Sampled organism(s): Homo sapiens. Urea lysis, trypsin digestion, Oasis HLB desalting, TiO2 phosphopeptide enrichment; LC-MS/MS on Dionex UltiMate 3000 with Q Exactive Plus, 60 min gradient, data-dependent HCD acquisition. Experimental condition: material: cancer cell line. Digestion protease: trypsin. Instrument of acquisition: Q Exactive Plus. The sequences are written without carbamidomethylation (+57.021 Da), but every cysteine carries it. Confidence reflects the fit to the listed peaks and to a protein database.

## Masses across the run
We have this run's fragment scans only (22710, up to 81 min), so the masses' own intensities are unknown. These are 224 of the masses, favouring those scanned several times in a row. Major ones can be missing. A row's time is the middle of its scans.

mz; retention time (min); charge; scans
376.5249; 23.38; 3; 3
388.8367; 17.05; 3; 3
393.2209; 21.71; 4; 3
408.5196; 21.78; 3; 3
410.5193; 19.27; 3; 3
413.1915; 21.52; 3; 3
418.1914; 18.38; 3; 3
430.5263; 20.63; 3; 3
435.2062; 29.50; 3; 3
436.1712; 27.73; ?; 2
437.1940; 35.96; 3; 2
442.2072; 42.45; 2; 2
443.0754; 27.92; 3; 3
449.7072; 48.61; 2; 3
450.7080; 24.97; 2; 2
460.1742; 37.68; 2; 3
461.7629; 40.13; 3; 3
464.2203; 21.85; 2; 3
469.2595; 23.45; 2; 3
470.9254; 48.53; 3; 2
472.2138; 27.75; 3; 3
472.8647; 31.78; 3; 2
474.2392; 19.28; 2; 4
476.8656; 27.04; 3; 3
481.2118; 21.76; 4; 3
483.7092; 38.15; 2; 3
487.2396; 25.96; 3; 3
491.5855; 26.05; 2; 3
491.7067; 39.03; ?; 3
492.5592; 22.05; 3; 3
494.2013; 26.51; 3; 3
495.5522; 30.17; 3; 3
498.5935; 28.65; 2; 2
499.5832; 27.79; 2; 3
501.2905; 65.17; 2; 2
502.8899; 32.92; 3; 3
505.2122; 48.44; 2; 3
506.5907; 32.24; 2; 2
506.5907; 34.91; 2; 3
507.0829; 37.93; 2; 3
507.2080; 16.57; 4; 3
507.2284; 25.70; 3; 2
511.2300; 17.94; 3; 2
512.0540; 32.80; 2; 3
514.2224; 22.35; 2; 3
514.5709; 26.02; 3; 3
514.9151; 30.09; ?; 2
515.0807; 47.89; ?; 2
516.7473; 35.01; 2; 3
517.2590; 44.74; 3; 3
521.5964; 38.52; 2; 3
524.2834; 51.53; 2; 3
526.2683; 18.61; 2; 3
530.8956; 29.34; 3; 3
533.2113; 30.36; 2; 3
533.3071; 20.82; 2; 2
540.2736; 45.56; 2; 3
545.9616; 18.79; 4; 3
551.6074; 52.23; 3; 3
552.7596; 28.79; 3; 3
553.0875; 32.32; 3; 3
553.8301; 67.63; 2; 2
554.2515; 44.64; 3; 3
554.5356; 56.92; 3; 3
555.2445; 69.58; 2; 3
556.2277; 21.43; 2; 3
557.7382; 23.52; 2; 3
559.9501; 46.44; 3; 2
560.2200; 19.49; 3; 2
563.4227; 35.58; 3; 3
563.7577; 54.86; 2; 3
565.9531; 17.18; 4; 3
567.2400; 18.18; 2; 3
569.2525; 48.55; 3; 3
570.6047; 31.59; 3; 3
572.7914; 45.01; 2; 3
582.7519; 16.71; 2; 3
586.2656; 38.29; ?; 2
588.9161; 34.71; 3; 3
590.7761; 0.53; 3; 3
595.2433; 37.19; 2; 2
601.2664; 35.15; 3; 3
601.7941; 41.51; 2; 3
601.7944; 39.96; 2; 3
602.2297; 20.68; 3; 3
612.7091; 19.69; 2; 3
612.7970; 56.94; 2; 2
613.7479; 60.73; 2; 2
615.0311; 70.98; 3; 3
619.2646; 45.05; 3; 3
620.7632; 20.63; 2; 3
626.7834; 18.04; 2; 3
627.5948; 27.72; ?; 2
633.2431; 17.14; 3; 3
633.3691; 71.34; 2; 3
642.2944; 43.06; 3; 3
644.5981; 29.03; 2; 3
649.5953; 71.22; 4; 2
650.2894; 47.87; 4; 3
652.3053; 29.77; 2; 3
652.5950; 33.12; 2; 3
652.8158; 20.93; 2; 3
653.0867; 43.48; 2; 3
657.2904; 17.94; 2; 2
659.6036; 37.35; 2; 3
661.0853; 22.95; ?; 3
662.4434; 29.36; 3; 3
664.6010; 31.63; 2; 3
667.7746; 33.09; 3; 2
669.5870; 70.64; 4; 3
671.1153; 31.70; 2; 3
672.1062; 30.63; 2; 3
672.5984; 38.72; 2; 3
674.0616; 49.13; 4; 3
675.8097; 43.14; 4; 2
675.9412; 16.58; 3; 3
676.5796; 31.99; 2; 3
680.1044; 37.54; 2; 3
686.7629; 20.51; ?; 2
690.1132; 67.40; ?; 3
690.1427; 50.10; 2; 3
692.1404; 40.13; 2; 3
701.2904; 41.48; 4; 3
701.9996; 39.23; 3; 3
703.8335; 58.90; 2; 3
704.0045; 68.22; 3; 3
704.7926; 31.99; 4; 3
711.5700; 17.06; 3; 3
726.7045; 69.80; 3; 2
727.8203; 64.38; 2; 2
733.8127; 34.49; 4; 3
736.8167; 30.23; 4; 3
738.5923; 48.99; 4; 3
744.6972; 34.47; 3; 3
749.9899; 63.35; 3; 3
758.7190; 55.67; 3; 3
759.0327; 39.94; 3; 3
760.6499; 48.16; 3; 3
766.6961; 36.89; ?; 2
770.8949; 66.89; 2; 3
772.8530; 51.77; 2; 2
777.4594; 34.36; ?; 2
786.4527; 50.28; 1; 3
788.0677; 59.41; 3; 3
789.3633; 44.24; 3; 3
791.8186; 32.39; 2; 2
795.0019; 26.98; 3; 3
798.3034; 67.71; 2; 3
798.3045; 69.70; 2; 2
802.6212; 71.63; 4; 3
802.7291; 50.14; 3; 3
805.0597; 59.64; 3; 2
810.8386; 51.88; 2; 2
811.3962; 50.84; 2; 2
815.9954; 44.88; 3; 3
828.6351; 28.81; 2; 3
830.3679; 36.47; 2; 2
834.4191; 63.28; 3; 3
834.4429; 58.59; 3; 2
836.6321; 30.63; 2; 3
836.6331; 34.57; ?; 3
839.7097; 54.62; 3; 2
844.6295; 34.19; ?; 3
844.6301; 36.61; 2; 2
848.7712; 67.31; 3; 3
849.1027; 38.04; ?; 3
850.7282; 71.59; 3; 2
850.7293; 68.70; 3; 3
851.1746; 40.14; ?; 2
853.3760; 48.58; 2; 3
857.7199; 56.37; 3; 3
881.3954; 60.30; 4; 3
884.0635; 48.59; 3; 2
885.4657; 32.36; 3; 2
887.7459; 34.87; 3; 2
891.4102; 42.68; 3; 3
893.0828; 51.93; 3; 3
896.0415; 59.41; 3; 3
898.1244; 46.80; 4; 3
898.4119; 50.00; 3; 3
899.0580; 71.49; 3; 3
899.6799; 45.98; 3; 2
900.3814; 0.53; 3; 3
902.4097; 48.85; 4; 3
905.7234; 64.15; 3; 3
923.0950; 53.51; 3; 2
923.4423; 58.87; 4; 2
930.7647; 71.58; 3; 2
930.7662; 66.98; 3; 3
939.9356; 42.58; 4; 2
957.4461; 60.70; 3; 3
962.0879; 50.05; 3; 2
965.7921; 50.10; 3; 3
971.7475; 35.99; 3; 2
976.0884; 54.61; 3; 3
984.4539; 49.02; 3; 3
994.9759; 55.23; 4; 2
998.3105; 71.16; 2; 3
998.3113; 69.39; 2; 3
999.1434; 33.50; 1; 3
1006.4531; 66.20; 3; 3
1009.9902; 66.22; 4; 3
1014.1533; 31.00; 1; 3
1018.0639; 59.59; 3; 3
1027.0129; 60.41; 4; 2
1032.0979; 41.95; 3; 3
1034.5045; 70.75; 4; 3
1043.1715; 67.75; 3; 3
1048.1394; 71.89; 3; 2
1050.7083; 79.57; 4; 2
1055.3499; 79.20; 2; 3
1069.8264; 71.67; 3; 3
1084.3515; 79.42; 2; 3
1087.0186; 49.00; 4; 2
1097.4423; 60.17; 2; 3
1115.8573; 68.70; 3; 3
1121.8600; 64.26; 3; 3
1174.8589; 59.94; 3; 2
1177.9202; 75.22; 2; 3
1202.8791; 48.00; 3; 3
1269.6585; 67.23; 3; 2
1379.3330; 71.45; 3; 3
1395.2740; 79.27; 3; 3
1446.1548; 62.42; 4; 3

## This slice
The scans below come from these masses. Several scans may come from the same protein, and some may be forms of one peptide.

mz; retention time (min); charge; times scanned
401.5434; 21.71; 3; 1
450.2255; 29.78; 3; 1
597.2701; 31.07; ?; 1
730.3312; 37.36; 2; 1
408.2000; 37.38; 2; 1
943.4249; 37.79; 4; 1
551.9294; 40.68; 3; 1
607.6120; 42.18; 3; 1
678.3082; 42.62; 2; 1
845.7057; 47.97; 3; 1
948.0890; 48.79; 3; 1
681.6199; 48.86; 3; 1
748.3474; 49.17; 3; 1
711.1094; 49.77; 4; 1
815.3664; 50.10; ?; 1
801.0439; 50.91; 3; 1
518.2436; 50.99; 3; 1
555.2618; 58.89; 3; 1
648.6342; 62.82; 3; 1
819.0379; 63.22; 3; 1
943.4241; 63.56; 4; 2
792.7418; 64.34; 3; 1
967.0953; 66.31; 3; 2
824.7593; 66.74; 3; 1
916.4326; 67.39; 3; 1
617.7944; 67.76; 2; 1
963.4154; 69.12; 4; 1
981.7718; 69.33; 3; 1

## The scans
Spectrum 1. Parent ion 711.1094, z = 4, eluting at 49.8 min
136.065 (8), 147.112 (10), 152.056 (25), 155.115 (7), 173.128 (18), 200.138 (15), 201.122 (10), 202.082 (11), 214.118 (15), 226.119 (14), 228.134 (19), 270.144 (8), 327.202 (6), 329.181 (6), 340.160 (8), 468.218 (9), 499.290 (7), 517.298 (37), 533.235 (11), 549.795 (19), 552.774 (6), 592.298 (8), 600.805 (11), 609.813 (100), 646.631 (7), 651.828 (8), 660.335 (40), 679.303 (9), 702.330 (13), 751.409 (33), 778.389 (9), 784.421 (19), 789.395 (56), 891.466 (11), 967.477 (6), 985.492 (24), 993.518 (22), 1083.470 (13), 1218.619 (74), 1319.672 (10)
Marked peaks:
609.813 → y11^2+
1218.619 → y11
660.335 → y12^2+
517.298 → y5
751.409 → y7
985.492 → b10-98
993.518 → y9
784.421 → b8-98
549.795 → b11-98^2+
228.134 → NI internal
173.128 → a2
200.138 → NI-28 internal
214.118 → VN internal
226.119 → PQ internal
702.330 → PQNQPH internal
1083.470 → b10
600.805 → y11-18^2+
533.235 → b10-18^2+
202.082 → SN internal
1319.672 → y12
147.112 → y1
201.122 → b2
468.218 → PQNQ internal
270.144 → b3-98
340.160 → PQN internal
651.828 → y12-17^2+
499.290 → y5-18
552.774 → y10-17^2+
329.181 → NLT internal
327.202 → NIV internal
Possible identities:
#1 SIS(ph)KDSLASNIVNLTPQNQPHPTATK, 0.45
#2 SISKDS(ph)LASNIVNLTPQNQPHPTATK, 0.30
#3 S(ph)ISKDSLASNIVNLTPQNQPHPTATK, 0.10
The peaks do not settle the modification site.
Protein: Calmodulin-regulated spectrin-associated protein 1 (CAMSAP1, Q5T5Y3)

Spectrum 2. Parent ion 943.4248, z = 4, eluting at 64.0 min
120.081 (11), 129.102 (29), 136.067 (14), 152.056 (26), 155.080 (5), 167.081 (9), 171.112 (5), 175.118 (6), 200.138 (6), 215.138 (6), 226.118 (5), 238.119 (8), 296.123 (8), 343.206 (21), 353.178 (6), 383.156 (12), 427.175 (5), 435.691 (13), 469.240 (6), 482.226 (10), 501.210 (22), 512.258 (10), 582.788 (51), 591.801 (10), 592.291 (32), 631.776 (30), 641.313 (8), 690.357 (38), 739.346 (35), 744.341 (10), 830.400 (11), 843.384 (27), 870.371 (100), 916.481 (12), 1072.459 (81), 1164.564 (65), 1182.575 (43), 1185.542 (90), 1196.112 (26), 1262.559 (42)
Marked peaks:
870.371 → b7
1185.542 → b10
1072.459 → b9
1164.564 → y12-98
582.788 → y12-98^2+
1262.559 → y12
631.776 → y12^2+
501.210 → b8^2+
343.206 → y3
435.691 → b7^2+
120.081 → Imm-F
512.258 → b4
641.313 → b5
353.178 → PPTG internal
175.118 → y1
215.138 → LT internal
427.175 → b7-17^2+
Possible identities:
#1 HNLFEDNMALPSES(ph)VSSLTDLKPPTGSNQAS(ph)PAR, 0.20
#2 HNLFEDNMALPSESVS(ph)SLTDLKPPTGSNQAS(ph)PAR, 0.20
#3 HNLFEDNMALPSESVSS(ph)LTDLKPPTGSNQAS(ph)PAR, 0.15
#4 HNLFEDNMALPS(ph)ESVSSLTDLKPPTGSNQAS(ph)PAR, 0.15
The peaks do not settle the modification site.
Protein: Protein Niban 1 (NIBAN1, Q9BZQ8), if the peptide is right

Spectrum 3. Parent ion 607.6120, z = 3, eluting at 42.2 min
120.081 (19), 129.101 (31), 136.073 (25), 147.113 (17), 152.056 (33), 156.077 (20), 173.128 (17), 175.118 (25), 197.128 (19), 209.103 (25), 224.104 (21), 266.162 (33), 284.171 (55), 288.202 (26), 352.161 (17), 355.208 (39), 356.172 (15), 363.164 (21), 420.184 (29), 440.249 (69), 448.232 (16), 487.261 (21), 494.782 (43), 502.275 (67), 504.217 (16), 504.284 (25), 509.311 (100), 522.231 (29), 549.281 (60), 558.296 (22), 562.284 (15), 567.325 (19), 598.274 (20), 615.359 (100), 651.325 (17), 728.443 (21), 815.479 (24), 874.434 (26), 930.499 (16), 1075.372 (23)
Marked peaks:
615.359 → y5
502.275 → y4
284.171 → y2
355.208 → y3
266.162 → y2-18
129.101 → y1-18
522.231 → b5-98
815.479 → y7
1075.372 → b10-18
728.443 → y6
120.081 → Imm-F
352.161 → b3
147.113 → y1
930.499 → y8
356.172 → FAH internal
Possible identities:
#1 VDHTS(ph)PSSDSLLFAHK, 0.65
#2 VDHTSPSS(ph)DSLLFAHK, 0.10
#3 VDHT(ph)SPSSDSLLFAHK, 0.10
#4 VDHTSPS(ph)SDSLLFAHK, 0.10
The peaks do not settle the modification site.
Protein: DNA-dependent protein kinase catalytic subunit (PRKDC, P78527)

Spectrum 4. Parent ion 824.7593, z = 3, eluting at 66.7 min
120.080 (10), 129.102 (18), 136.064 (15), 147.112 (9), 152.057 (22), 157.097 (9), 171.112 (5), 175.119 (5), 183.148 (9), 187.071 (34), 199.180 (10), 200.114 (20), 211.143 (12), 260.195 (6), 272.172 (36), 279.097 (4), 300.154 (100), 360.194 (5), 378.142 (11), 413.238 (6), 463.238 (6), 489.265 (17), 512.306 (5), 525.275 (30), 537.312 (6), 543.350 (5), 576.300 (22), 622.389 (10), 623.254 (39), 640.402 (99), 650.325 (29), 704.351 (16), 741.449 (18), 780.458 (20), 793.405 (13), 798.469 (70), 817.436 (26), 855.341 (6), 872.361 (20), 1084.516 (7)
Marked peaks:
300.154 → b3
640.402 → y6
798.469 → y8
187.071 → b2
780.458 → y8-18
129.102 → y1-18
741.449 → y7
211.143 → IP internal
378.142 → PIS(ph) internal
622.389 → y6-18
183.148 → IP-28 internal
147.112 → y1
157.097 → VG internal
413.238 → b4
260.195 → y2
543.350 → y5
171.112 → GI internal
Possible identities:
#1 GELIPIS(ph)PSTEVGGSGIGTPPSVLK, 0.50
#2 GELIPISPSTEVGGS(ph)GIGTPPSVLK, 0.30
#3 GELIPISPS(ph)TEVGGSGIGTPPSVLK, 0.10
The peaks do not settle the modification site.
Protein: Myb-related protein B (MYBL2, P10244)

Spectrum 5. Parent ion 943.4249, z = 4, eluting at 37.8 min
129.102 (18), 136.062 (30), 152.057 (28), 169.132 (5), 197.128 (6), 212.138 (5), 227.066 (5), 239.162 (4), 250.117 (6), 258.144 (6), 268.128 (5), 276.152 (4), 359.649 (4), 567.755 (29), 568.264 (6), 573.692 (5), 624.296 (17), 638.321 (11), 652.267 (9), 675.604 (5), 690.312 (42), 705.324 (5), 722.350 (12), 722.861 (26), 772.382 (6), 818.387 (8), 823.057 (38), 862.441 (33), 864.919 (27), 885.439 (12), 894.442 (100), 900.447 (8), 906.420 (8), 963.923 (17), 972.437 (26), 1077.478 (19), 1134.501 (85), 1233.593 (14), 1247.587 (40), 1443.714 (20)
Marked peaks:
1134.501 → y11
690.312 → y6
1247.587 → y12
823.057 → y26^3+
567.755 → y11^2+
864.919 → y17^2+
1443.714 → y14
1077.478 → y10
129.102 → y1-18
624.296 → y12^2+
722.350 → y14^2+
638.321 → b5
900.447 → y18^2+
197.128 → PV internal
258.144 → y2-18
169.132 → PV-28 internal
212.138 → b2-18
276.152 → y2
Possible identities:
#1 KTS(ph)IKSHMSGS(ph)PGPGGSNTAPSTPVIGGSDKPGMEEK, 0.15
#2 KTSIKS(ph)HMSGS(ph)PGPGGSNTAPSTPVIGGSDKPGMEEK, 0.10
#3 KTSIKSHMSGS(ph)PGPGGS(ph)NTAPSTPVIGGSDKPGMEEK, 0.10
#4 KTSIKSHMS(ph)GS(ph)PGPGGSNTAPSTPVIGGSDKPGMEEK, 0.10
The peaks do not settle the modification site.
Protein: Extended synaptotagmin-2 (ESYT2, A0FGR8), if the peptide is right

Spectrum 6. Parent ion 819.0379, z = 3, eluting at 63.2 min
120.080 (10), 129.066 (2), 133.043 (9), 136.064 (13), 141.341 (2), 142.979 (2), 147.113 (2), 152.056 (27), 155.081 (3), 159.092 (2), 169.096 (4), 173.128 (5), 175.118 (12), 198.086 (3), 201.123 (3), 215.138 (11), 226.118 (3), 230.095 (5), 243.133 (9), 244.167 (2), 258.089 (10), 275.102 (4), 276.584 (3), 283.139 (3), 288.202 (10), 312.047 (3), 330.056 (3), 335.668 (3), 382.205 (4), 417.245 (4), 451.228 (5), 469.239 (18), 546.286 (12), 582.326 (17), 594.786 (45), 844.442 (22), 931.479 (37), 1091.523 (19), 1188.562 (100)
Marked peaks:
1188.562 → y11
594.786 → y11^2+
931.479 → y9
844.442 → y8
469.239 → b6-98
582.326 → b7-98
546.286 → y4
175.118 → y1
215.138 → IE-28 internal
258.089 → PC internal
288.202 → y2
243.133 → IE internal
133.043 → Imm-C(cam)
230.095 → PC-28 internal
173.128 → a2
417.245 → y3
201.123 → b2
129.066 → AG internal
Possible identities:
#1 SLS(ph)AGAIENACLPCSGGALEELR, 0.90
#2 S(ph)LSAGAIENACLPCSGGALEELR, 0.10
The peaks do not settle the modification site.
Protein: Centrosomal protein of 152 kDa (CEP152, O94986)

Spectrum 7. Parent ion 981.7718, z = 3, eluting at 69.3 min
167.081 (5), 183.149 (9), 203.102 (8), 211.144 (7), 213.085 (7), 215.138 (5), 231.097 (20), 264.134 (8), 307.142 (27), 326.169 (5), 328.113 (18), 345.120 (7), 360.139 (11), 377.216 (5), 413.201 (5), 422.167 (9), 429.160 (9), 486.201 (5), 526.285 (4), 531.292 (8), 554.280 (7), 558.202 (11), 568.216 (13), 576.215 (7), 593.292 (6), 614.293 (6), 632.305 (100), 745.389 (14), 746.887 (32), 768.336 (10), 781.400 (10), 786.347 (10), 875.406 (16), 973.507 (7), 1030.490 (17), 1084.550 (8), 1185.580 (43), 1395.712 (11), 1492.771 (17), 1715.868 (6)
Marked peaks:
632.305 → y5
1185.580 → y10
746.887 → y13^2+
307.142 → y2
231.097 → b2
328.113 → PDD internal
1030.490 → y19-98^2+
1492.771 → y13
745.389 → y6
1395.712 → y12
558.202 → b5-18
360.139 → b3
768.336 → b7-18
781.400 → y14-98^2+
786.347 → b7
422.167 → y3
183.149 → PL-28 internal
429.160 → b4-18
203.102 → a2
211.144 → PL internal
973.507 → y8
554.280 → PDDLL internal
576.215 → b5
213.085 → b2-18
345.120 → PSC internal
1715.868 → y16-98
593.292 → y10^2+
614.293 → y5-18
326.169 → LPD internal
486.201 → PLDC internal
Possible identities:
#1 TEESEPLPSCPGS(ph)PPLPDDLLPLDCK, 0.95
#2 TEESEPLPS(ph)CPGSPPLPDDLLPLDCK, 0.05
The peaks do not settle the modification site.
Protein: STAGA complex 65 subunit gamma (SUPT7L, O94864)

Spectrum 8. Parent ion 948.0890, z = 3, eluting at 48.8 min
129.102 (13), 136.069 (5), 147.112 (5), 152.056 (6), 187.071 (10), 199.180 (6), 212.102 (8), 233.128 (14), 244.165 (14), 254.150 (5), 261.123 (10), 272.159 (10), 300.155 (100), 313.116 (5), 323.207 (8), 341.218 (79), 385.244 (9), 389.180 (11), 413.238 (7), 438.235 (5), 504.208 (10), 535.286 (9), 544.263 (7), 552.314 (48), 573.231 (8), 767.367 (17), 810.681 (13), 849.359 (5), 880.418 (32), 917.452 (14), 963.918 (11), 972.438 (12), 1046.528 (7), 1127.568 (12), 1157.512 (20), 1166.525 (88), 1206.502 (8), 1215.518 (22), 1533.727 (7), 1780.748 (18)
Marked peaks:
300.155 → b3
1166.525 → y23-98^2+
341.218 → y3
552.314 → y5
880.418 → y18^2+
1215.518 → y23^2+
767.367 → y16^2+
233.128 → PY-28 internal
244.165 → y2
129.102 → y1-18
1127.568 → y12
972.438 → y20-98^2+
963.918 → y19^2+
389.180 → PYQ internal
504.208 → PYQD internal
261.123 → PY internal
272.159 → a3
187.071 → b2
385.244 → a4
535.286 → y5-17
1206.502 → y23-18^2+
212.102 → PN internal
323.207 → y3-18
1533.727 → y16
413.238 → b4
147.112 → y1
438.235 → y4-17
254.150 → GVP internal
Possible identities:
#1 ADLIPYQDS(ph)PEGPDHSSASSGVPNPPK, 0.90
Protein: General transcription factor 3C polypeptide 2 (GTF3C2, Q8WUA4)

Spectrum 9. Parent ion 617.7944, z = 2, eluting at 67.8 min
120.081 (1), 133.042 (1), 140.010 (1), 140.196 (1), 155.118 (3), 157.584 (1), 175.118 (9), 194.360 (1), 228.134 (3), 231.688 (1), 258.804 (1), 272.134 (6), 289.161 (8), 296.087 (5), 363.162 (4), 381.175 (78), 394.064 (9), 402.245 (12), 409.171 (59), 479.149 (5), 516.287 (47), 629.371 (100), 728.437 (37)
Marked peaks:
629.371 → y5
409.171 → b4-98
516.287 → y4
728.437 → y6
402.245 → y3
175.118 → y1
394.064 → b3
289.161 → y2
272.134 → y2-17
296.087 → b3-98
228.134 → IN internal
Possible identities:
#1 (pyro)-QDS(ph)LVINLNR, 0.99
Protein: FACT complex subunit SPT16 (SUPT16H, Q9Y5B9)

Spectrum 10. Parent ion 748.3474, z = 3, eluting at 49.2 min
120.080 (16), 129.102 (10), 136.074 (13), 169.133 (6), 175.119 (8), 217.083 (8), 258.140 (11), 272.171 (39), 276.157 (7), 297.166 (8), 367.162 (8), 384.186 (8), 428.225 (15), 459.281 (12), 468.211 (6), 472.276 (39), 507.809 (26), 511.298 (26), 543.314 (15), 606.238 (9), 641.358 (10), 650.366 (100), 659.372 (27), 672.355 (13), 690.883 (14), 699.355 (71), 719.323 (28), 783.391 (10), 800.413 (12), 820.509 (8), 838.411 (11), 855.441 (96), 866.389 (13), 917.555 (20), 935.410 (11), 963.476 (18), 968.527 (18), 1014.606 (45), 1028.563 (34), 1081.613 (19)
Marked peaks: no assignments
Possible identities: no reliable match

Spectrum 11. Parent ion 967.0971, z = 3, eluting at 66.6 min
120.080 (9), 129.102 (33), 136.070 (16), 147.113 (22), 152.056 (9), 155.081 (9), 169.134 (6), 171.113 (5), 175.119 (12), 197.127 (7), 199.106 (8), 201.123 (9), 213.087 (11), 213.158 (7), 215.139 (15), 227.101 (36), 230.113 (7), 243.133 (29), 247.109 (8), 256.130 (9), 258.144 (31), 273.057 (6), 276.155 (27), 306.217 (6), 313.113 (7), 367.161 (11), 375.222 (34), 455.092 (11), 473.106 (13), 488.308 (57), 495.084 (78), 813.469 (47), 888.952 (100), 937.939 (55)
Marked peaks:
488.308 → y4
937.939 → y16-98^2+
813.469 → y7
227.101 → PE internal
375.222 → y3
129.102 → y1-18
258.144 → y2-18
243.133 → b2
276.155 → y2
147.113 → y1
215.139 → a2
213.087 → PD internal
256.130 → SAP internal
199.106 → PE-28 internal
213.158 → VI internal
Possible identities:
#1 LENSVSAPEPDIS(ph)EEELS(ph)PEVIVEK, 0.70
#2 LENSVS(ph)APEPDISEEELS(ph)PEVIVEK, 0.10
#3 LENS(ph)VSAPEPDISEEELS(ph)PEVIVEK, 0.10
The peaks do not settle the modification site.
Protein: Zinc finger protein 184 (ZNF184, Q99676)

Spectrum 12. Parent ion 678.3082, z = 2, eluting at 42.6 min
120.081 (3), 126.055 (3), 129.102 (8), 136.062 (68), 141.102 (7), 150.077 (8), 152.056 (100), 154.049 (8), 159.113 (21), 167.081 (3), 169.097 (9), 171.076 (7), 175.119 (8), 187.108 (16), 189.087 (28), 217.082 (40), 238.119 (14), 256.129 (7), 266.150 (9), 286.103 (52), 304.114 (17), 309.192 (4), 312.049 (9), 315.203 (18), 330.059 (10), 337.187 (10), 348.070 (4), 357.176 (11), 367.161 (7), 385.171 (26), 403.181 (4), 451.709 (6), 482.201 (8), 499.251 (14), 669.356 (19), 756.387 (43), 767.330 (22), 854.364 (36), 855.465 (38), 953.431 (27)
Marked peaks:
286.103 → b3-18
756.387 → y8-98
217.082 → b2
854.364 → y8
189.087 → a2
953.431 → y9
385.171 → b4-18
767.330 → y7
159.113 → SV-28 internal
669.356 → y7-98
315.203 → y3
304.114 → b3
187.108 → SV internal
499.251 → y5-98
169.097 → PA internal
482.201 → y4
129.102 → y1-18
141.102 → PA-28 internal
403.181 → b4
Possible identities:
#1 SESVVSGLDS(ph)PAK, 0.99
Protein: Citron Rho-interacting kinase (CIT, O14578)

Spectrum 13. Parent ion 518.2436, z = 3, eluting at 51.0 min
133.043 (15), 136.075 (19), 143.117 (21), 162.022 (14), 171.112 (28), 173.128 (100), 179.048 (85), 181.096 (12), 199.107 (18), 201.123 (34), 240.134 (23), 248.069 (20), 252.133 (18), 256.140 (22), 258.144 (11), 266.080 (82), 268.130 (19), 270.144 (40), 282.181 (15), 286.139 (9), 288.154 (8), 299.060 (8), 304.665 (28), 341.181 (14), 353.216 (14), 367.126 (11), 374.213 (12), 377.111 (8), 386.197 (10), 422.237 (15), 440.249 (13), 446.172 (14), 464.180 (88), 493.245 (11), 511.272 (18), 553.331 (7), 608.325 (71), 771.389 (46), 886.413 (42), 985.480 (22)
Marked peaks:
173.128 → a2
608.325 → y5
771.389 → y6
886.413 → y7
270.144 → b3-18
201.123 → b2
304.665 → y5^2+
256.140 → y4^2+
985.480 → y8
136.075 → Imm-Y
511.272 → y4
374.213 → y3
493.245 → y8^2+
386.197 → y6^2+
288.154 → b3
Possible identities:
#1 SLSS(ph)LVDYPHQAR, 0.50
#2 SLS(ph)SLVDYPHQAR, 0.45
#3 S(ph)LSSLVDYPHQAR, 0.05
The peaks do not settle the modification site.
Protein: Rho GTPase-activating protein 45 (ARHGAP45, Q92619)

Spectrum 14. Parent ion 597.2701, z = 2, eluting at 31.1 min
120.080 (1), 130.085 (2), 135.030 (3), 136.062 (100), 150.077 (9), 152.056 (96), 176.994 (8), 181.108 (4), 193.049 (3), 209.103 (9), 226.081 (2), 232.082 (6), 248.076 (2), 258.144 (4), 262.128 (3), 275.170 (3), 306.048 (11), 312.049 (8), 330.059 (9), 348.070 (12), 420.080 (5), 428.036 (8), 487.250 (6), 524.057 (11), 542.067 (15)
Marked peaks:
209.103 → b2
487.250 → y4
258.144 → y2-17
181.108 → a2
262.128 → b3-18
275.170 → y2
130.085 → y1-17
120.080 → Imm-F
Possible identities:
#1 HAAFVT(ph)PDQK, 0.90
Protein: Myb-related protein B (MYBL2, P10244)

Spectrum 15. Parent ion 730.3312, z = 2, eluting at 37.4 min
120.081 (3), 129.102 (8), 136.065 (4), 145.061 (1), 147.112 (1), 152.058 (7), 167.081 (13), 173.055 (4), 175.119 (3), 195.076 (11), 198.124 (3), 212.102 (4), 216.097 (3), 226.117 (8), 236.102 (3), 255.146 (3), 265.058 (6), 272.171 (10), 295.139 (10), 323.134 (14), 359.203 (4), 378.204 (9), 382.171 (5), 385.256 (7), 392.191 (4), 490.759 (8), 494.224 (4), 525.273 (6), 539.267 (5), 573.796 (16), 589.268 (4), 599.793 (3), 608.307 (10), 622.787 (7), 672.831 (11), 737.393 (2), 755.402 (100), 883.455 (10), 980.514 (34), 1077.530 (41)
Marked peaks:
755.402 → y7
980.514 → y9
573.796 → y11-98^2+
295.139 → b4-18
272.171 → y2
883.455 → y8
378.204 → y7^2+
490.759 → y9^2+
226.117 → PQ internal
385.256 → y3
622.787 → y11^2+
525.273 → y10-98^2+
265.058 → PS(ph) internal
382.171 → b5-98
175.119 → y1
198.124 → PQ-28 internal
216.097 → b3
255.146 → y2-17
737.393 → y7-18
145.061 → GS internal
Possible identities:
#1 AGSPS(ph)PQPSGELPR, 0.99
Protein: Rho GTPase-activating protein 45 (ARHGAP45, Q92619)

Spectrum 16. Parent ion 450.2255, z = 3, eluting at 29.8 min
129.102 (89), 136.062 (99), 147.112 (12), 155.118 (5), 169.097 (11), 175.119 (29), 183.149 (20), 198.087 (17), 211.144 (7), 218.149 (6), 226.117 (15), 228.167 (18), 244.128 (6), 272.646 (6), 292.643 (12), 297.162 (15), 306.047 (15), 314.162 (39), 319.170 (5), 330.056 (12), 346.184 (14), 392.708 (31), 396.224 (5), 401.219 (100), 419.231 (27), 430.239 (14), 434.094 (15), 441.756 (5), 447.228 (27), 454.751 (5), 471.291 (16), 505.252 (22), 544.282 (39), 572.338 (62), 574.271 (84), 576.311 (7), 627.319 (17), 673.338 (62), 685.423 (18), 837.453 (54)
Marked peaks:
837.453 → y8-98
544.282 → y5
314.162 → y6-98^2+
175.119 → y1
419.231 → y8-98^2+
447.228 → y4
627.319 → y6-98
346.184 → y3
576.311 → y11-98^2+
272.646 → y5^2+
454.751 → y9-98^2+
396.224 → b4-18
Possible identities:
#1 VDKAPLT(ph)PTGNR, 0.99
Protein: Transcription factor 19 (TCF19, Q9Y242)

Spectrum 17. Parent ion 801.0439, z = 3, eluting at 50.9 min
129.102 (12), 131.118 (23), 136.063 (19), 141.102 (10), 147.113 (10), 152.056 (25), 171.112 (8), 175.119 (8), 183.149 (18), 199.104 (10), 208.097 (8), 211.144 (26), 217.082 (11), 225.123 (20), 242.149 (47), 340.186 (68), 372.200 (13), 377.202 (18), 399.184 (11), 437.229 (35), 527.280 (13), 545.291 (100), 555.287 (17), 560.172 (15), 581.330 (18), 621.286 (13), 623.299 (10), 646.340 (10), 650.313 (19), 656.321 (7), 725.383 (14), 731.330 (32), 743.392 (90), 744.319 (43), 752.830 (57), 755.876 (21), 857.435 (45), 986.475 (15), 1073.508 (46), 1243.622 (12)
Marked peaks:
545.291 → y5
743.392 → y7
340.186 → PLE internal
242.149 → b2
1073.508 → y10
857.435 → y8
211.144 → PL internal
755.876 → y15-98^2+
225.123 → b2-17
581.330 → b5
377.202 → y3
183.149 → PL-28 internal
986.475 → y9
725.383 → y7-18
372.200 → y7^2+
527.280 → y5-18
1243.622 → y12
129.102 → y1-18
217.082 → SE internal
399.184 → PATE internal
646.340 → y6
147.113 → y1
171.112 → GL internal
Possible identities:
#1 IQPLEPDS(ph)PTGLSENPTPATEK, 0.95
#2 IQPLEPDSPT(ph)GLSENPTPATEK, 0.05
The peaks do not settle the modification site.
Protein: Zinc finger and BTB domain-containing protein 21 (ZBTB21, Q9ULJ3)

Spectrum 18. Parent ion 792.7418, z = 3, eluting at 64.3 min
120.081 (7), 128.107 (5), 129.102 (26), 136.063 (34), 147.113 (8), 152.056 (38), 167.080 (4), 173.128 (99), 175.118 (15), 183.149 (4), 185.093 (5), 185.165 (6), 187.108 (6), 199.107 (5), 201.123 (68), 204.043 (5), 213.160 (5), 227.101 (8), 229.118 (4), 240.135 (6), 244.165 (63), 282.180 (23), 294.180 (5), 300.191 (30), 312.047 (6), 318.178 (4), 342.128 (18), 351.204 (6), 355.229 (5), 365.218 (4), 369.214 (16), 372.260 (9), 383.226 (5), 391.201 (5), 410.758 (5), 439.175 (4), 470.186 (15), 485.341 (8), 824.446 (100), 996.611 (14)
Marked peaks:
824.446 → y15-98^2+
173.128 → a2
201.123 → b2
244.165 → y2
300.191 → b3
129.102 → y1-18
282.180 → b3-18
342.128 → PED internal
369.214 → b4-18
470.186 → PEDQ internal
996.611 → y9
372.260 → y3
147.113 → y1
485.341 → y4
227.101 → PE internal
185.165 → IV-28 internal
187.108 → VS internal
199.107 → PE-28 internal
213.160 → IV internal
229.118 → EV internal
Possible identities:
#1 SIVSLMPEDQIS(ph)PVSEVLKPK, 0.90
Protein: Protein PRR14L (PRR14L, Q5THK1)

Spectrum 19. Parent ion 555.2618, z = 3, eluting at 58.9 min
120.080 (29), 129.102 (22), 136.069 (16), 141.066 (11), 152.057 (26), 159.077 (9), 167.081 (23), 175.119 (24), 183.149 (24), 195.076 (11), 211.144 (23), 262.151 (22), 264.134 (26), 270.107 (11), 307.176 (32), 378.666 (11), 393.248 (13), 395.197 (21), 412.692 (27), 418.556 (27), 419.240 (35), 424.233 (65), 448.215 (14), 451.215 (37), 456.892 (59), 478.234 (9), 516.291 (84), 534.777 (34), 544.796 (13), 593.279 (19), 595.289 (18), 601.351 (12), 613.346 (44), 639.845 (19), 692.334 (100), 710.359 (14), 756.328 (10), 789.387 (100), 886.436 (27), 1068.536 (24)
Marked peaks:
692.334 → y6
789.387 → y7
534.777 → y10-98^2+
120.080 → Imm-F
886.436 → y8
175.119 → y1
183.149 → PL-28 internal
1068.536 → y10-98
211.144 → PL internal
262.151 → y2
395.197 → y7^2+
639.845 → y12-98^2+
595.289 → y5
448.215 → y4
141.066 → b2-18
270.107 → b3-18
159.077 → b2
478.234 → y9-98^2+
Possible identities:
#1 ASEPLLS(ph)PPPFGESR, 0.99
Protein: Histone-lysine N-methyltransferase 2D (KMT2D, O14686)

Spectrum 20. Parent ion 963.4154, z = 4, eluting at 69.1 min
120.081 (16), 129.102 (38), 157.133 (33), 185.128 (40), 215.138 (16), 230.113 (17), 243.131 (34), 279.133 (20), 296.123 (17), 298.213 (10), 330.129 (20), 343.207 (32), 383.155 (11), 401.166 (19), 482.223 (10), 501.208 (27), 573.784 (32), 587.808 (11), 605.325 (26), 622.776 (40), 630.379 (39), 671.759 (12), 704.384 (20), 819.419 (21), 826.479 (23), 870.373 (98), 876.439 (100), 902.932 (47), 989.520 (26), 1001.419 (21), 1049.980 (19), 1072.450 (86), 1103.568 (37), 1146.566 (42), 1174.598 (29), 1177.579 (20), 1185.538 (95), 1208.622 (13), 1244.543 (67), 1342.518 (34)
Marked peaks:
870.373 → b7
1185.538 → b10
1072.450 → b9
1244.543 → y12-98
622.776 → y12-98^2+
185.128 → AL internal
1342.518 → y12
157.133 → AL-28 internal
343.207 → y3
501.208 → b8^2+
1001.419 → b8
401.166 → PSES internal
215.138 → LT internal
120.081 → Imm-F
671.759 → y12^2+
Possible identities:
#1 HNLFEDNMALPSESVSS(ph)LTDLKPPTGS(ph)NQAS(ph)PAR, 0.10
#2 HNLFEDNMALPSES(ph)VSSLTDLKPPTGS(ph)NQAS(ph)PAR, 0.10
#3 HNLFEDNMALPSESVS(ph)SLTDLKPPTGS(ph)NQAS(ph)PAR, 0.10
#4 HNLFEDNMALPS(ph)ESVSSLTDLKPPTGS(ph)NQAS(ph)PAR, 0.05
The peaks do not settle the modification site.
Protein: Protein Niban 1 (NIBAN1, Q9BZQ8), if the peptide is right

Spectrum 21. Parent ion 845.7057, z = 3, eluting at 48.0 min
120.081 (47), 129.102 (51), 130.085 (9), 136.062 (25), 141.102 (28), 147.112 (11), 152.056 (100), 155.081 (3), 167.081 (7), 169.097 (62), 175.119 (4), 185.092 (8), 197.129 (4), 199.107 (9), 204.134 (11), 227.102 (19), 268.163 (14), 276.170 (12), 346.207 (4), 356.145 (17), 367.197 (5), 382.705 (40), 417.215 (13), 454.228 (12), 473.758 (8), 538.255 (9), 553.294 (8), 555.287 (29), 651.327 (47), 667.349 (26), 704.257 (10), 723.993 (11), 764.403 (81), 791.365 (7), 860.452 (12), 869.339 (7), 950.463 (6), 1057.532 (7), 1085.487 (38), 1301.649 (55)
Marked peaks:
764.403 → y7
169.097 → b2
1301.649 → y12-98
129.102 → y1-18
120.081 → Imm-F
651.327 → y12-98^2+
382.705 → y7^2+
141.102 → a2
667.349 → y6
227.102 → PE internal
356.145 → PEE internal
268.163 → b3
417.215 → y8-98^2+
147.112 → y1
199.107 → PE-28 internal
130.085 → y1-17
473.758 → y9-98^2+
185.092 → PS internal
553.294 → b6
167.081 → PS-18 internal
197.129 → PV internal
346.207 → y3
Possible identities:
#1 APVPSTCSSTFPEELS(ph)PPSHQAK via the M+1 peak, 0.75
Protein: Nuclear mitotic apparatus protein 1 (NUMA1, Q14980), if the peptide is right

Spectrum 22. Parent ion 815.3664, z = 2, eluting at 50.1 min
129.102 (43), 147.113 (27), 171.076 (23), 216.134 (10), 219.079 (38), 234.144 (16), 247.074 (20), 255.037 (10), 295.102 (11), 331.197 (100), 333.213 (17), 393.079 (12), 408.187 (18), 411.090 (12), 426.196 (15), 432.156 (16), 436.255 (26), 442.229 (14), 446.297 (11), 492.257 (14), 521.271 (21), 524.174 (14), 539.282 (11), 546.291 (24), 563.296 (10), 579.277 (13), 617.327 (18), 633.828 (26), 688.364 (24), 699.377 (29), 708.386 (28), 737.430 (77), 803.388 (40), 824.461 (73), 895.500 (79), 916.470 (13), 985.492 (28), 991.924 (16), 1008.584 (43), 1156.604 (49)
Marked peaks:
895.500 → y9
737.430 → y7
824.461 → y8
129.102 → y1-18
1008.584 → y10
147.113 → y1
333.213 → y3
492.257 → PGHIS internal
524.174 → b5-98
411.090 → b4-98
446.297 → y4
255.037 → b2
Possible identities:
#1 SS(ph)SS(ph)LLASPGHISVK, 0.30
#2 SS(ph)S(ph)SLLASPGHISVK, 0.25
#3 S(ph)SSS(ph)LLASPGHISVK, 0.20
#4 S(ph)SS(ph)SLLASPGHISVK, 0.15
The peaks do not settle the modification site.
Protein: Extended synaptotagmin-2 (ESYT2, A0FGR8)

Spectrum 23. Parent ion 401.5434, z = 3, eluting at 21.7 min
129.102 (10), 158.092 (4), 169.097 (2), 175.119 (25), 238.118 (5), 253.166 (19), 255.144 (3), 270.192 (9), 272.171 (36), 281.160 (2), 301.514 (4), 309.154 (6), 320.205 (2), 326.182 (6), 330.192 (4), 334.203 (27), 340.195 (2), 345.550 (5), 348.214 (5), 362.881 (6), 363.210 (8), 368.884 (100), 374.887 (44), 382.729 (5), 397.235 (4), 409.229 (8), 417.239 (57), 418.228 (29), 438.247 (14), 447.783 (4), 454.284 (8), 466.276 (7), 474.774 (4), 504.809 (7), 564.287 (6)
Marked peaks:
368.884 → prec-98^3+
417.239 → b8-98^2+
272.171 → y2
418.228 → y8-98^2+
334.203 → b6^2+
175.119 → y1
253.166 → b2-17
438.247 → y4-98
270.192 → b2
382.729 → b7^2+
158.092 → y1-17
255.144 → y2-17
Possible identities:
#1 LRPSGRPS(ph)PR, 0.99
Protein: Nuclear envelope pore membrane protein POM 121C (POM121C, A8CG34)

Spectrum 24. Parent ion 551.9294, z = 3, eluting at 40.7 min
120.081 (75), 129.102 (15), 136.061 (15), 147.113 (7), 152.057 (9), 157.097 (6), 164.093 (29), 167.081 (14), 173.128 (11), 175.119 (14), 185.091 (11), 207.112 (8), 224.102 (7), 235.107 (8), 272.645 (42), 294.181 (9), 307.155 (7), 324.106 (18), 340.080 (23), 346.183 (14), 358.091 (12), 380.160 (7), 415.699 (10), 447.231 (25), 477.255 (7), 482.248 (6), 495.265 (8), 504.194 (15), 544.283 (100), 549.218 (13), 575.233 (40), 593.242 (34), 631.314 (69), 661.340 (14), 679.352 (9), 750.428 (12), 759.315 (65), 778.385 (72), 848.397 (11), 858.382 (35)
Marked peaks:
544.283 → y5
120.081 → Imm-F
778.385 → y7
631.314 → y6
759.315 → b7-18
272.645 → y5^2+
575.233 → b5-18
858.382 → b8-18
593.242 → b5
447.231 → y4
324.106 → b2
504.194 → b4-18
175.119 → y1
346.183 → y3
167.081 → PS-18 internal
185.091 → PS internal
679.352 → b7-98
235.107 → FS internal
495.265 → b5-98
207.112 → FS-28 internal
380.160 → b7-18^2+
307.155 → y6-18^2+
157.097 → PS-28 internal
Possible identities:
#1 RS(ph)PTAPSVFSPTGNR, 0.99
Protein: Negative elongation factor A (NELFA, Q9H3P2)

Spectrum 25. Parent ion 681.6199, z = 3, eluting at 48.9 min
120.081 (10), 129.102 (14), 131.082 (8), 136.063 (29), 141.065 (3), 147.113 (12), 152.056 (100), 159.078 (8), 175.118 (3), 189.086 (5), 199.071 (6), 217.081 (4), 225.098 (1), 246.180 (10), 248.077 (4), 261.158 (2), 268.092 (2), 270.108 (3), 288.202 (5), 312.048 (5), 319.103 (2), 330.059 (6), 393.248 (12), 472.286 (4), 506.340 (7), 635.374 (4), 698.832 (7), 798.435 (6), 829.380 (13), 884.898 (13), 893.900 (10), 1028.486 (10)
Marked peaks:
129.102 → y1-18
829.380 → y14-98^2+
393.248 → y3
147.113 → y1
120.081 → Imm-F
1028.486 → y8
246.180 → y2
893.900 → y15-98^2+
131.082 → a2
159.078 → b2
506.340 → y4
698.832 → y11-18^2+
798.435 → y6
635.374 → y5
270.108 → b3-18
141.065 → b2-18
Possible identities:
#1 ASESS(ph)SEEKDDYEIFVK, 0.35
#2 ASES(ph)SSEEKDDYEIFVK, 0.30
#3 ASESSS(ph)EEKDDYEIFVK, 0.30
The peaks do not settle the modification site.
Protein: Protein SON (SON, P18583)

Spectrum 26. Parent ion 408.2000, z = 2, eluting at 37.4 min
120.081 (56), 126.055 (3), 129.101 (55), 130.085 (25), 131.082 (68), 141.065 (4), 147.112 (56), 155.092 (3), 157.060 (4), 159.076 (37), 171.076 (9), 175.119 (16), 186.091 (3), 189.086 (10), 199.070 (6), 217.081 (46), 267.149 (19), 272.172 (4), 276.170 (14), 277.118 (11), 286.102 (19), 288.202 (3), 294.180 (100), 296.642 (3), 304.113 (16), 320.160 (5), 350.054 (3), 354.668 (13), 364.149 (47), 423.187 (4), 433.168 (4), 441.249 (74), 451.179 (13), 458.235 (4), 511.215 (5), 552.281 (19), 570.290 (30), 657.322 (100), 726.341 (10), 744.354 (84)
Marked peaks:
657.322 → y5
294.180 → y2
744.354 → y6
131.082 → a2
120.081 → Imm-F
147.112 → y1
129.101 → y1-18
364.149 → YEA internal
159.076 → b2
130.085 → y1-17
276.170 → y2-18
451.179 → b4
726.341 → y6-18
511.215 → YEAF internal
320.160 → y5-18^2+
433.168 → b4-18
423.187 → a4
141.065 → b2-18
Possible identities:
#1 ASYEAFK, 0.95
Protein: Inhibitor of growth protein 3 (ING3, Q9NXR8)

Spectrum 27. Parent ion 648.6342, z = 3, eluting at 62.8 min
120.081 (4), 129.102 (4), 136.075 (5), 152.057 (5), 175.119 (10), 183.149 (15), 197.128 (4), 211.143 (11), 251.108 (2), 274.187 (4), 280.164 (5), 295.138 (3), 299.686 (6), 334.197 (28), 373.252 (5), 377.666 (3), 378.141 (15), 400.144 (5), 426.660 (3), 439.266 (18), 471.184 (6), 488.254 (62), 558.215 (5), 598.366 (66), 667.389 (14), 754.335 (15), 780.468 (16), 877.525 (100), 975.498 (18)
Marked peaks:
877.525 → y8-98
598.366 → y5
488.254 → y8^2+
334.197 → y6-98^2+
975.498 → y8
439.266 → y8-98^2+
780.468 → y7-98
378.141 → PLS(ph) internal
183.149 → PL-28 internal
667.389 → y6-98
211.143 → PL internal
175.119 → y1
471.184 → b5-98
299.686 → y5^2+
400.144 → b4-98
373.252 → y3
558.215 → b6-98
197.128 → VP internal
274.187 → y2
Possible identities:
#1 S(ph)DSQASLTVPLS(ph)PQVVR, 0.55
#2 SDS(ph)QASLTVPLS(ph)PQVVR, 0.35
#3 SDSQAS(ph)LTVPLS(ph)PQVVR, 0.10
The peaks do not settle the modification site.
Protein: Guanine nucleotide exchange protein SMCR8 (SMCR8, Q8TEV9)

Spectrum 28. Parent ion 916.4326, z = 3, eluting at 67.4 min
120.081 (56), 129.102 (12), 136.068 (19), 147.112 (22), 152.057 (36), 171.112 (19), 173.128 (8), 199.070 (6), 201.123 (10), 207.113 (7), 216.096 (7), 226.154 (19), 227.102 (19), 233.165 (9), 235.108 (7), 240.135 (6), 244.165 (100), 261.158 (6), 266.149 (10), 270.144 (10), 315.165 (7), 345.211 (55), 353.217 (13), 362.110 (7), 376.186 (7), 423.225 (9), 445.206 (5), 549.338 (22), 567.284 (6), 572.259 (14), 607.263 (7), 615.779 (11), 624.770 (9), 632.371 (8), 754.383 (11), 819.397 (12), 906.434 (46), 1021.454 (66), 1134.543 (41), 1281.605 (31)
Marked peaks:
244.165 → y2
1021.454 → y9
120.081 → Imm-F
345.211 → y3
906.434 → y8
1134.543 → y10
1281.605 → y11
147.112 → y1
549.338 → b6-98
171.112 → b2
226.154 → y2-18
353.217 → b4-98
819.397 → y7
129.102 → y1-18
201.123 → VT internal
233.165 → FL-28 internal
173.128 → VT-28 internal
315.165 → NSL internal
235.108 → SF internal
207.113 → SF-28 internal
376.186 → FLD internal
362.110 → SCN internal
261.158 → FL internal
445.206 → y8-17^2+
Possible identities:
#1 VALS(ph)PVTENSTSLSFLDSCNSLTPK, 0.75
#2 VALSPVTENSTS(ph)LSFLDSCNSLTPK, 0.05
The peaks do not settle the modification site.
Protein: Myb-related protein B (MYBL2, P10244), if the peptide is right

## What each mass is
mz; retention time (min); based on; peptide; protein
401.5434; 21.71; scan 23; LRPSGRPS(ph)PR; POM121C
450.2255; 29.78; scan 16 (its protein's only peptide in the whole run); VDKAPLT(ph)PTGNR; TCF19 (rests on one peptide)
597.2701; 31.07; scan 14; HAAFVT(ph)PDQK; MYBL2
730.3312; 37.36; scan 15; AGSPS(ph)PQPSGELPR; ARHGAP45
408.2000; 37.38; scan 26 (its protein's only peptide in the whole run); ASYEAFK; ING3 (rests on one peptide)
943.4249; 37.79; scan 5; KTS(ph)IKSHMSGS(ph)PGPGGSNTAPSTPVIGGSDKPGMEEK (only a guess); ESYT2, if the peptide is right
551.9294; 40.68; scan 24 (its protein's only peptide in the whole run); RS(ph)PTAPSVFSPTGNR; NELFA (rests on one peptide)
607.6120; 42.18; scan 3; VDHTS(ph)PSSDSLLFAHK (site uncertain); PRKDC
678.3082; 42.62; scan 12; SESVVSGLDS(ph)PAK; CIT
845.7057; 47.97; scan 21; APVPSTCSSTFPEELS(ph)PPSHQAK via the M+1 peak (uncertain); NUMA1, if the peptide is right
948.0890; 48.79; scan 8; ADLIPYQDS(ph)PEGPDHSSASSGVPNPPK; GTF3C2
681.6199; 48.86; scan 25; ASESS(ph)SEEKDDYEIFVK (site uncertain); SON
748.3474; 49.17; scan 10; unassigned; -
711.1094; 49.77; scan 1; SIS(ph)KDSLASNIVNLTPQNQPHPTATK (site uncertain); CAMSAP1
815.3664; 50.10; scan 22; SS(ph)SS(ph)LLASPGHISVK (site uncertain); ESYT2
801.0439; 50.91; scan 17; IQPLEPDS(ph)PTGLSENPTPATEK (site uncertain); ZBTB21
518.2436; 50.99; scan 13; SLSS(ph)LVDYPHQAR (site uncertain); ARHGAP45
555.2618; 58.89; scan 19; ASEPLLS(ph)PPPFGESR; KMT2D
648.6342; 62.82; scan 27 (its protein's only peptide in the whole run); S(ph)DSQASLTVPLS(ph)PQVVR (site uncertain); SMCR8 (rests on one peptide)
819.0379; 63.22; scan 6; SLS(ph)AGAIENACLPCSGGALEELR (site uncertain); CEP152
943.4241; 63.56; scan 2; HNLFEDNMALPSES(ph)VSSLTDLKPPTGSNQAS(ph)PAR (only a guess); NIBAN1, if the peptide is right
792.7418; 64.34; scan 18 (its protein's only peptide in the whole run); SIVSLMPEDQIS(ph)PVSEVLKPK; PRR14L (rests on one peptide)
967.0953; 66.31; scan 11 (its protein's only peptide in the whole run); LENSVSAPEPDIS(ph)EEELS(ph)PEVIVEK (site uncertain); ZNF184 (rests on one peptide)
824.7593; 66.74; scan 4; GELIPIS(ph)PSTEVGGSGIGTPPSVLK (site uncertain); MYBL2
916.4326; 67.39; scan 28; VALS(ph)PVTENSTSLSFLDSCNSLTPK (uncertain); MYBL2, if the peptide is right
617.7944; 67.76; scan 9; (pyro)-QDS(ph)LVINLNR; SUPT16H
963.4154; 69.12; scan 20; HNLFEDNMALPSESVSS(ph)LTDLKPPTGS(ph)NQAS(ph)PAR (only a guess); NIBAN1, if the peptide is right
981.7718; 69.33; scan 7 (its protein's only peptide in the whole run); TEESEPLPSCPGS(ph)PPLPDDLLPLDCK (site uncertain); SUPT7L (rests on one peptide)

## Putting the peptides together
- Scans 4 and 14: 2 peptides of Myb-related protein B (MYBL2, P10244). These scans cover residues 387-411 and 500-509 of its 700 residues. Scan 28 may belong here too.
- Scans 13 and 15: 2 peptides of Rho GTPase-activating protein 45 (ARHGAP45, Q92619). These scans cover residues 21-34 and 949-961 of its 1136 residues.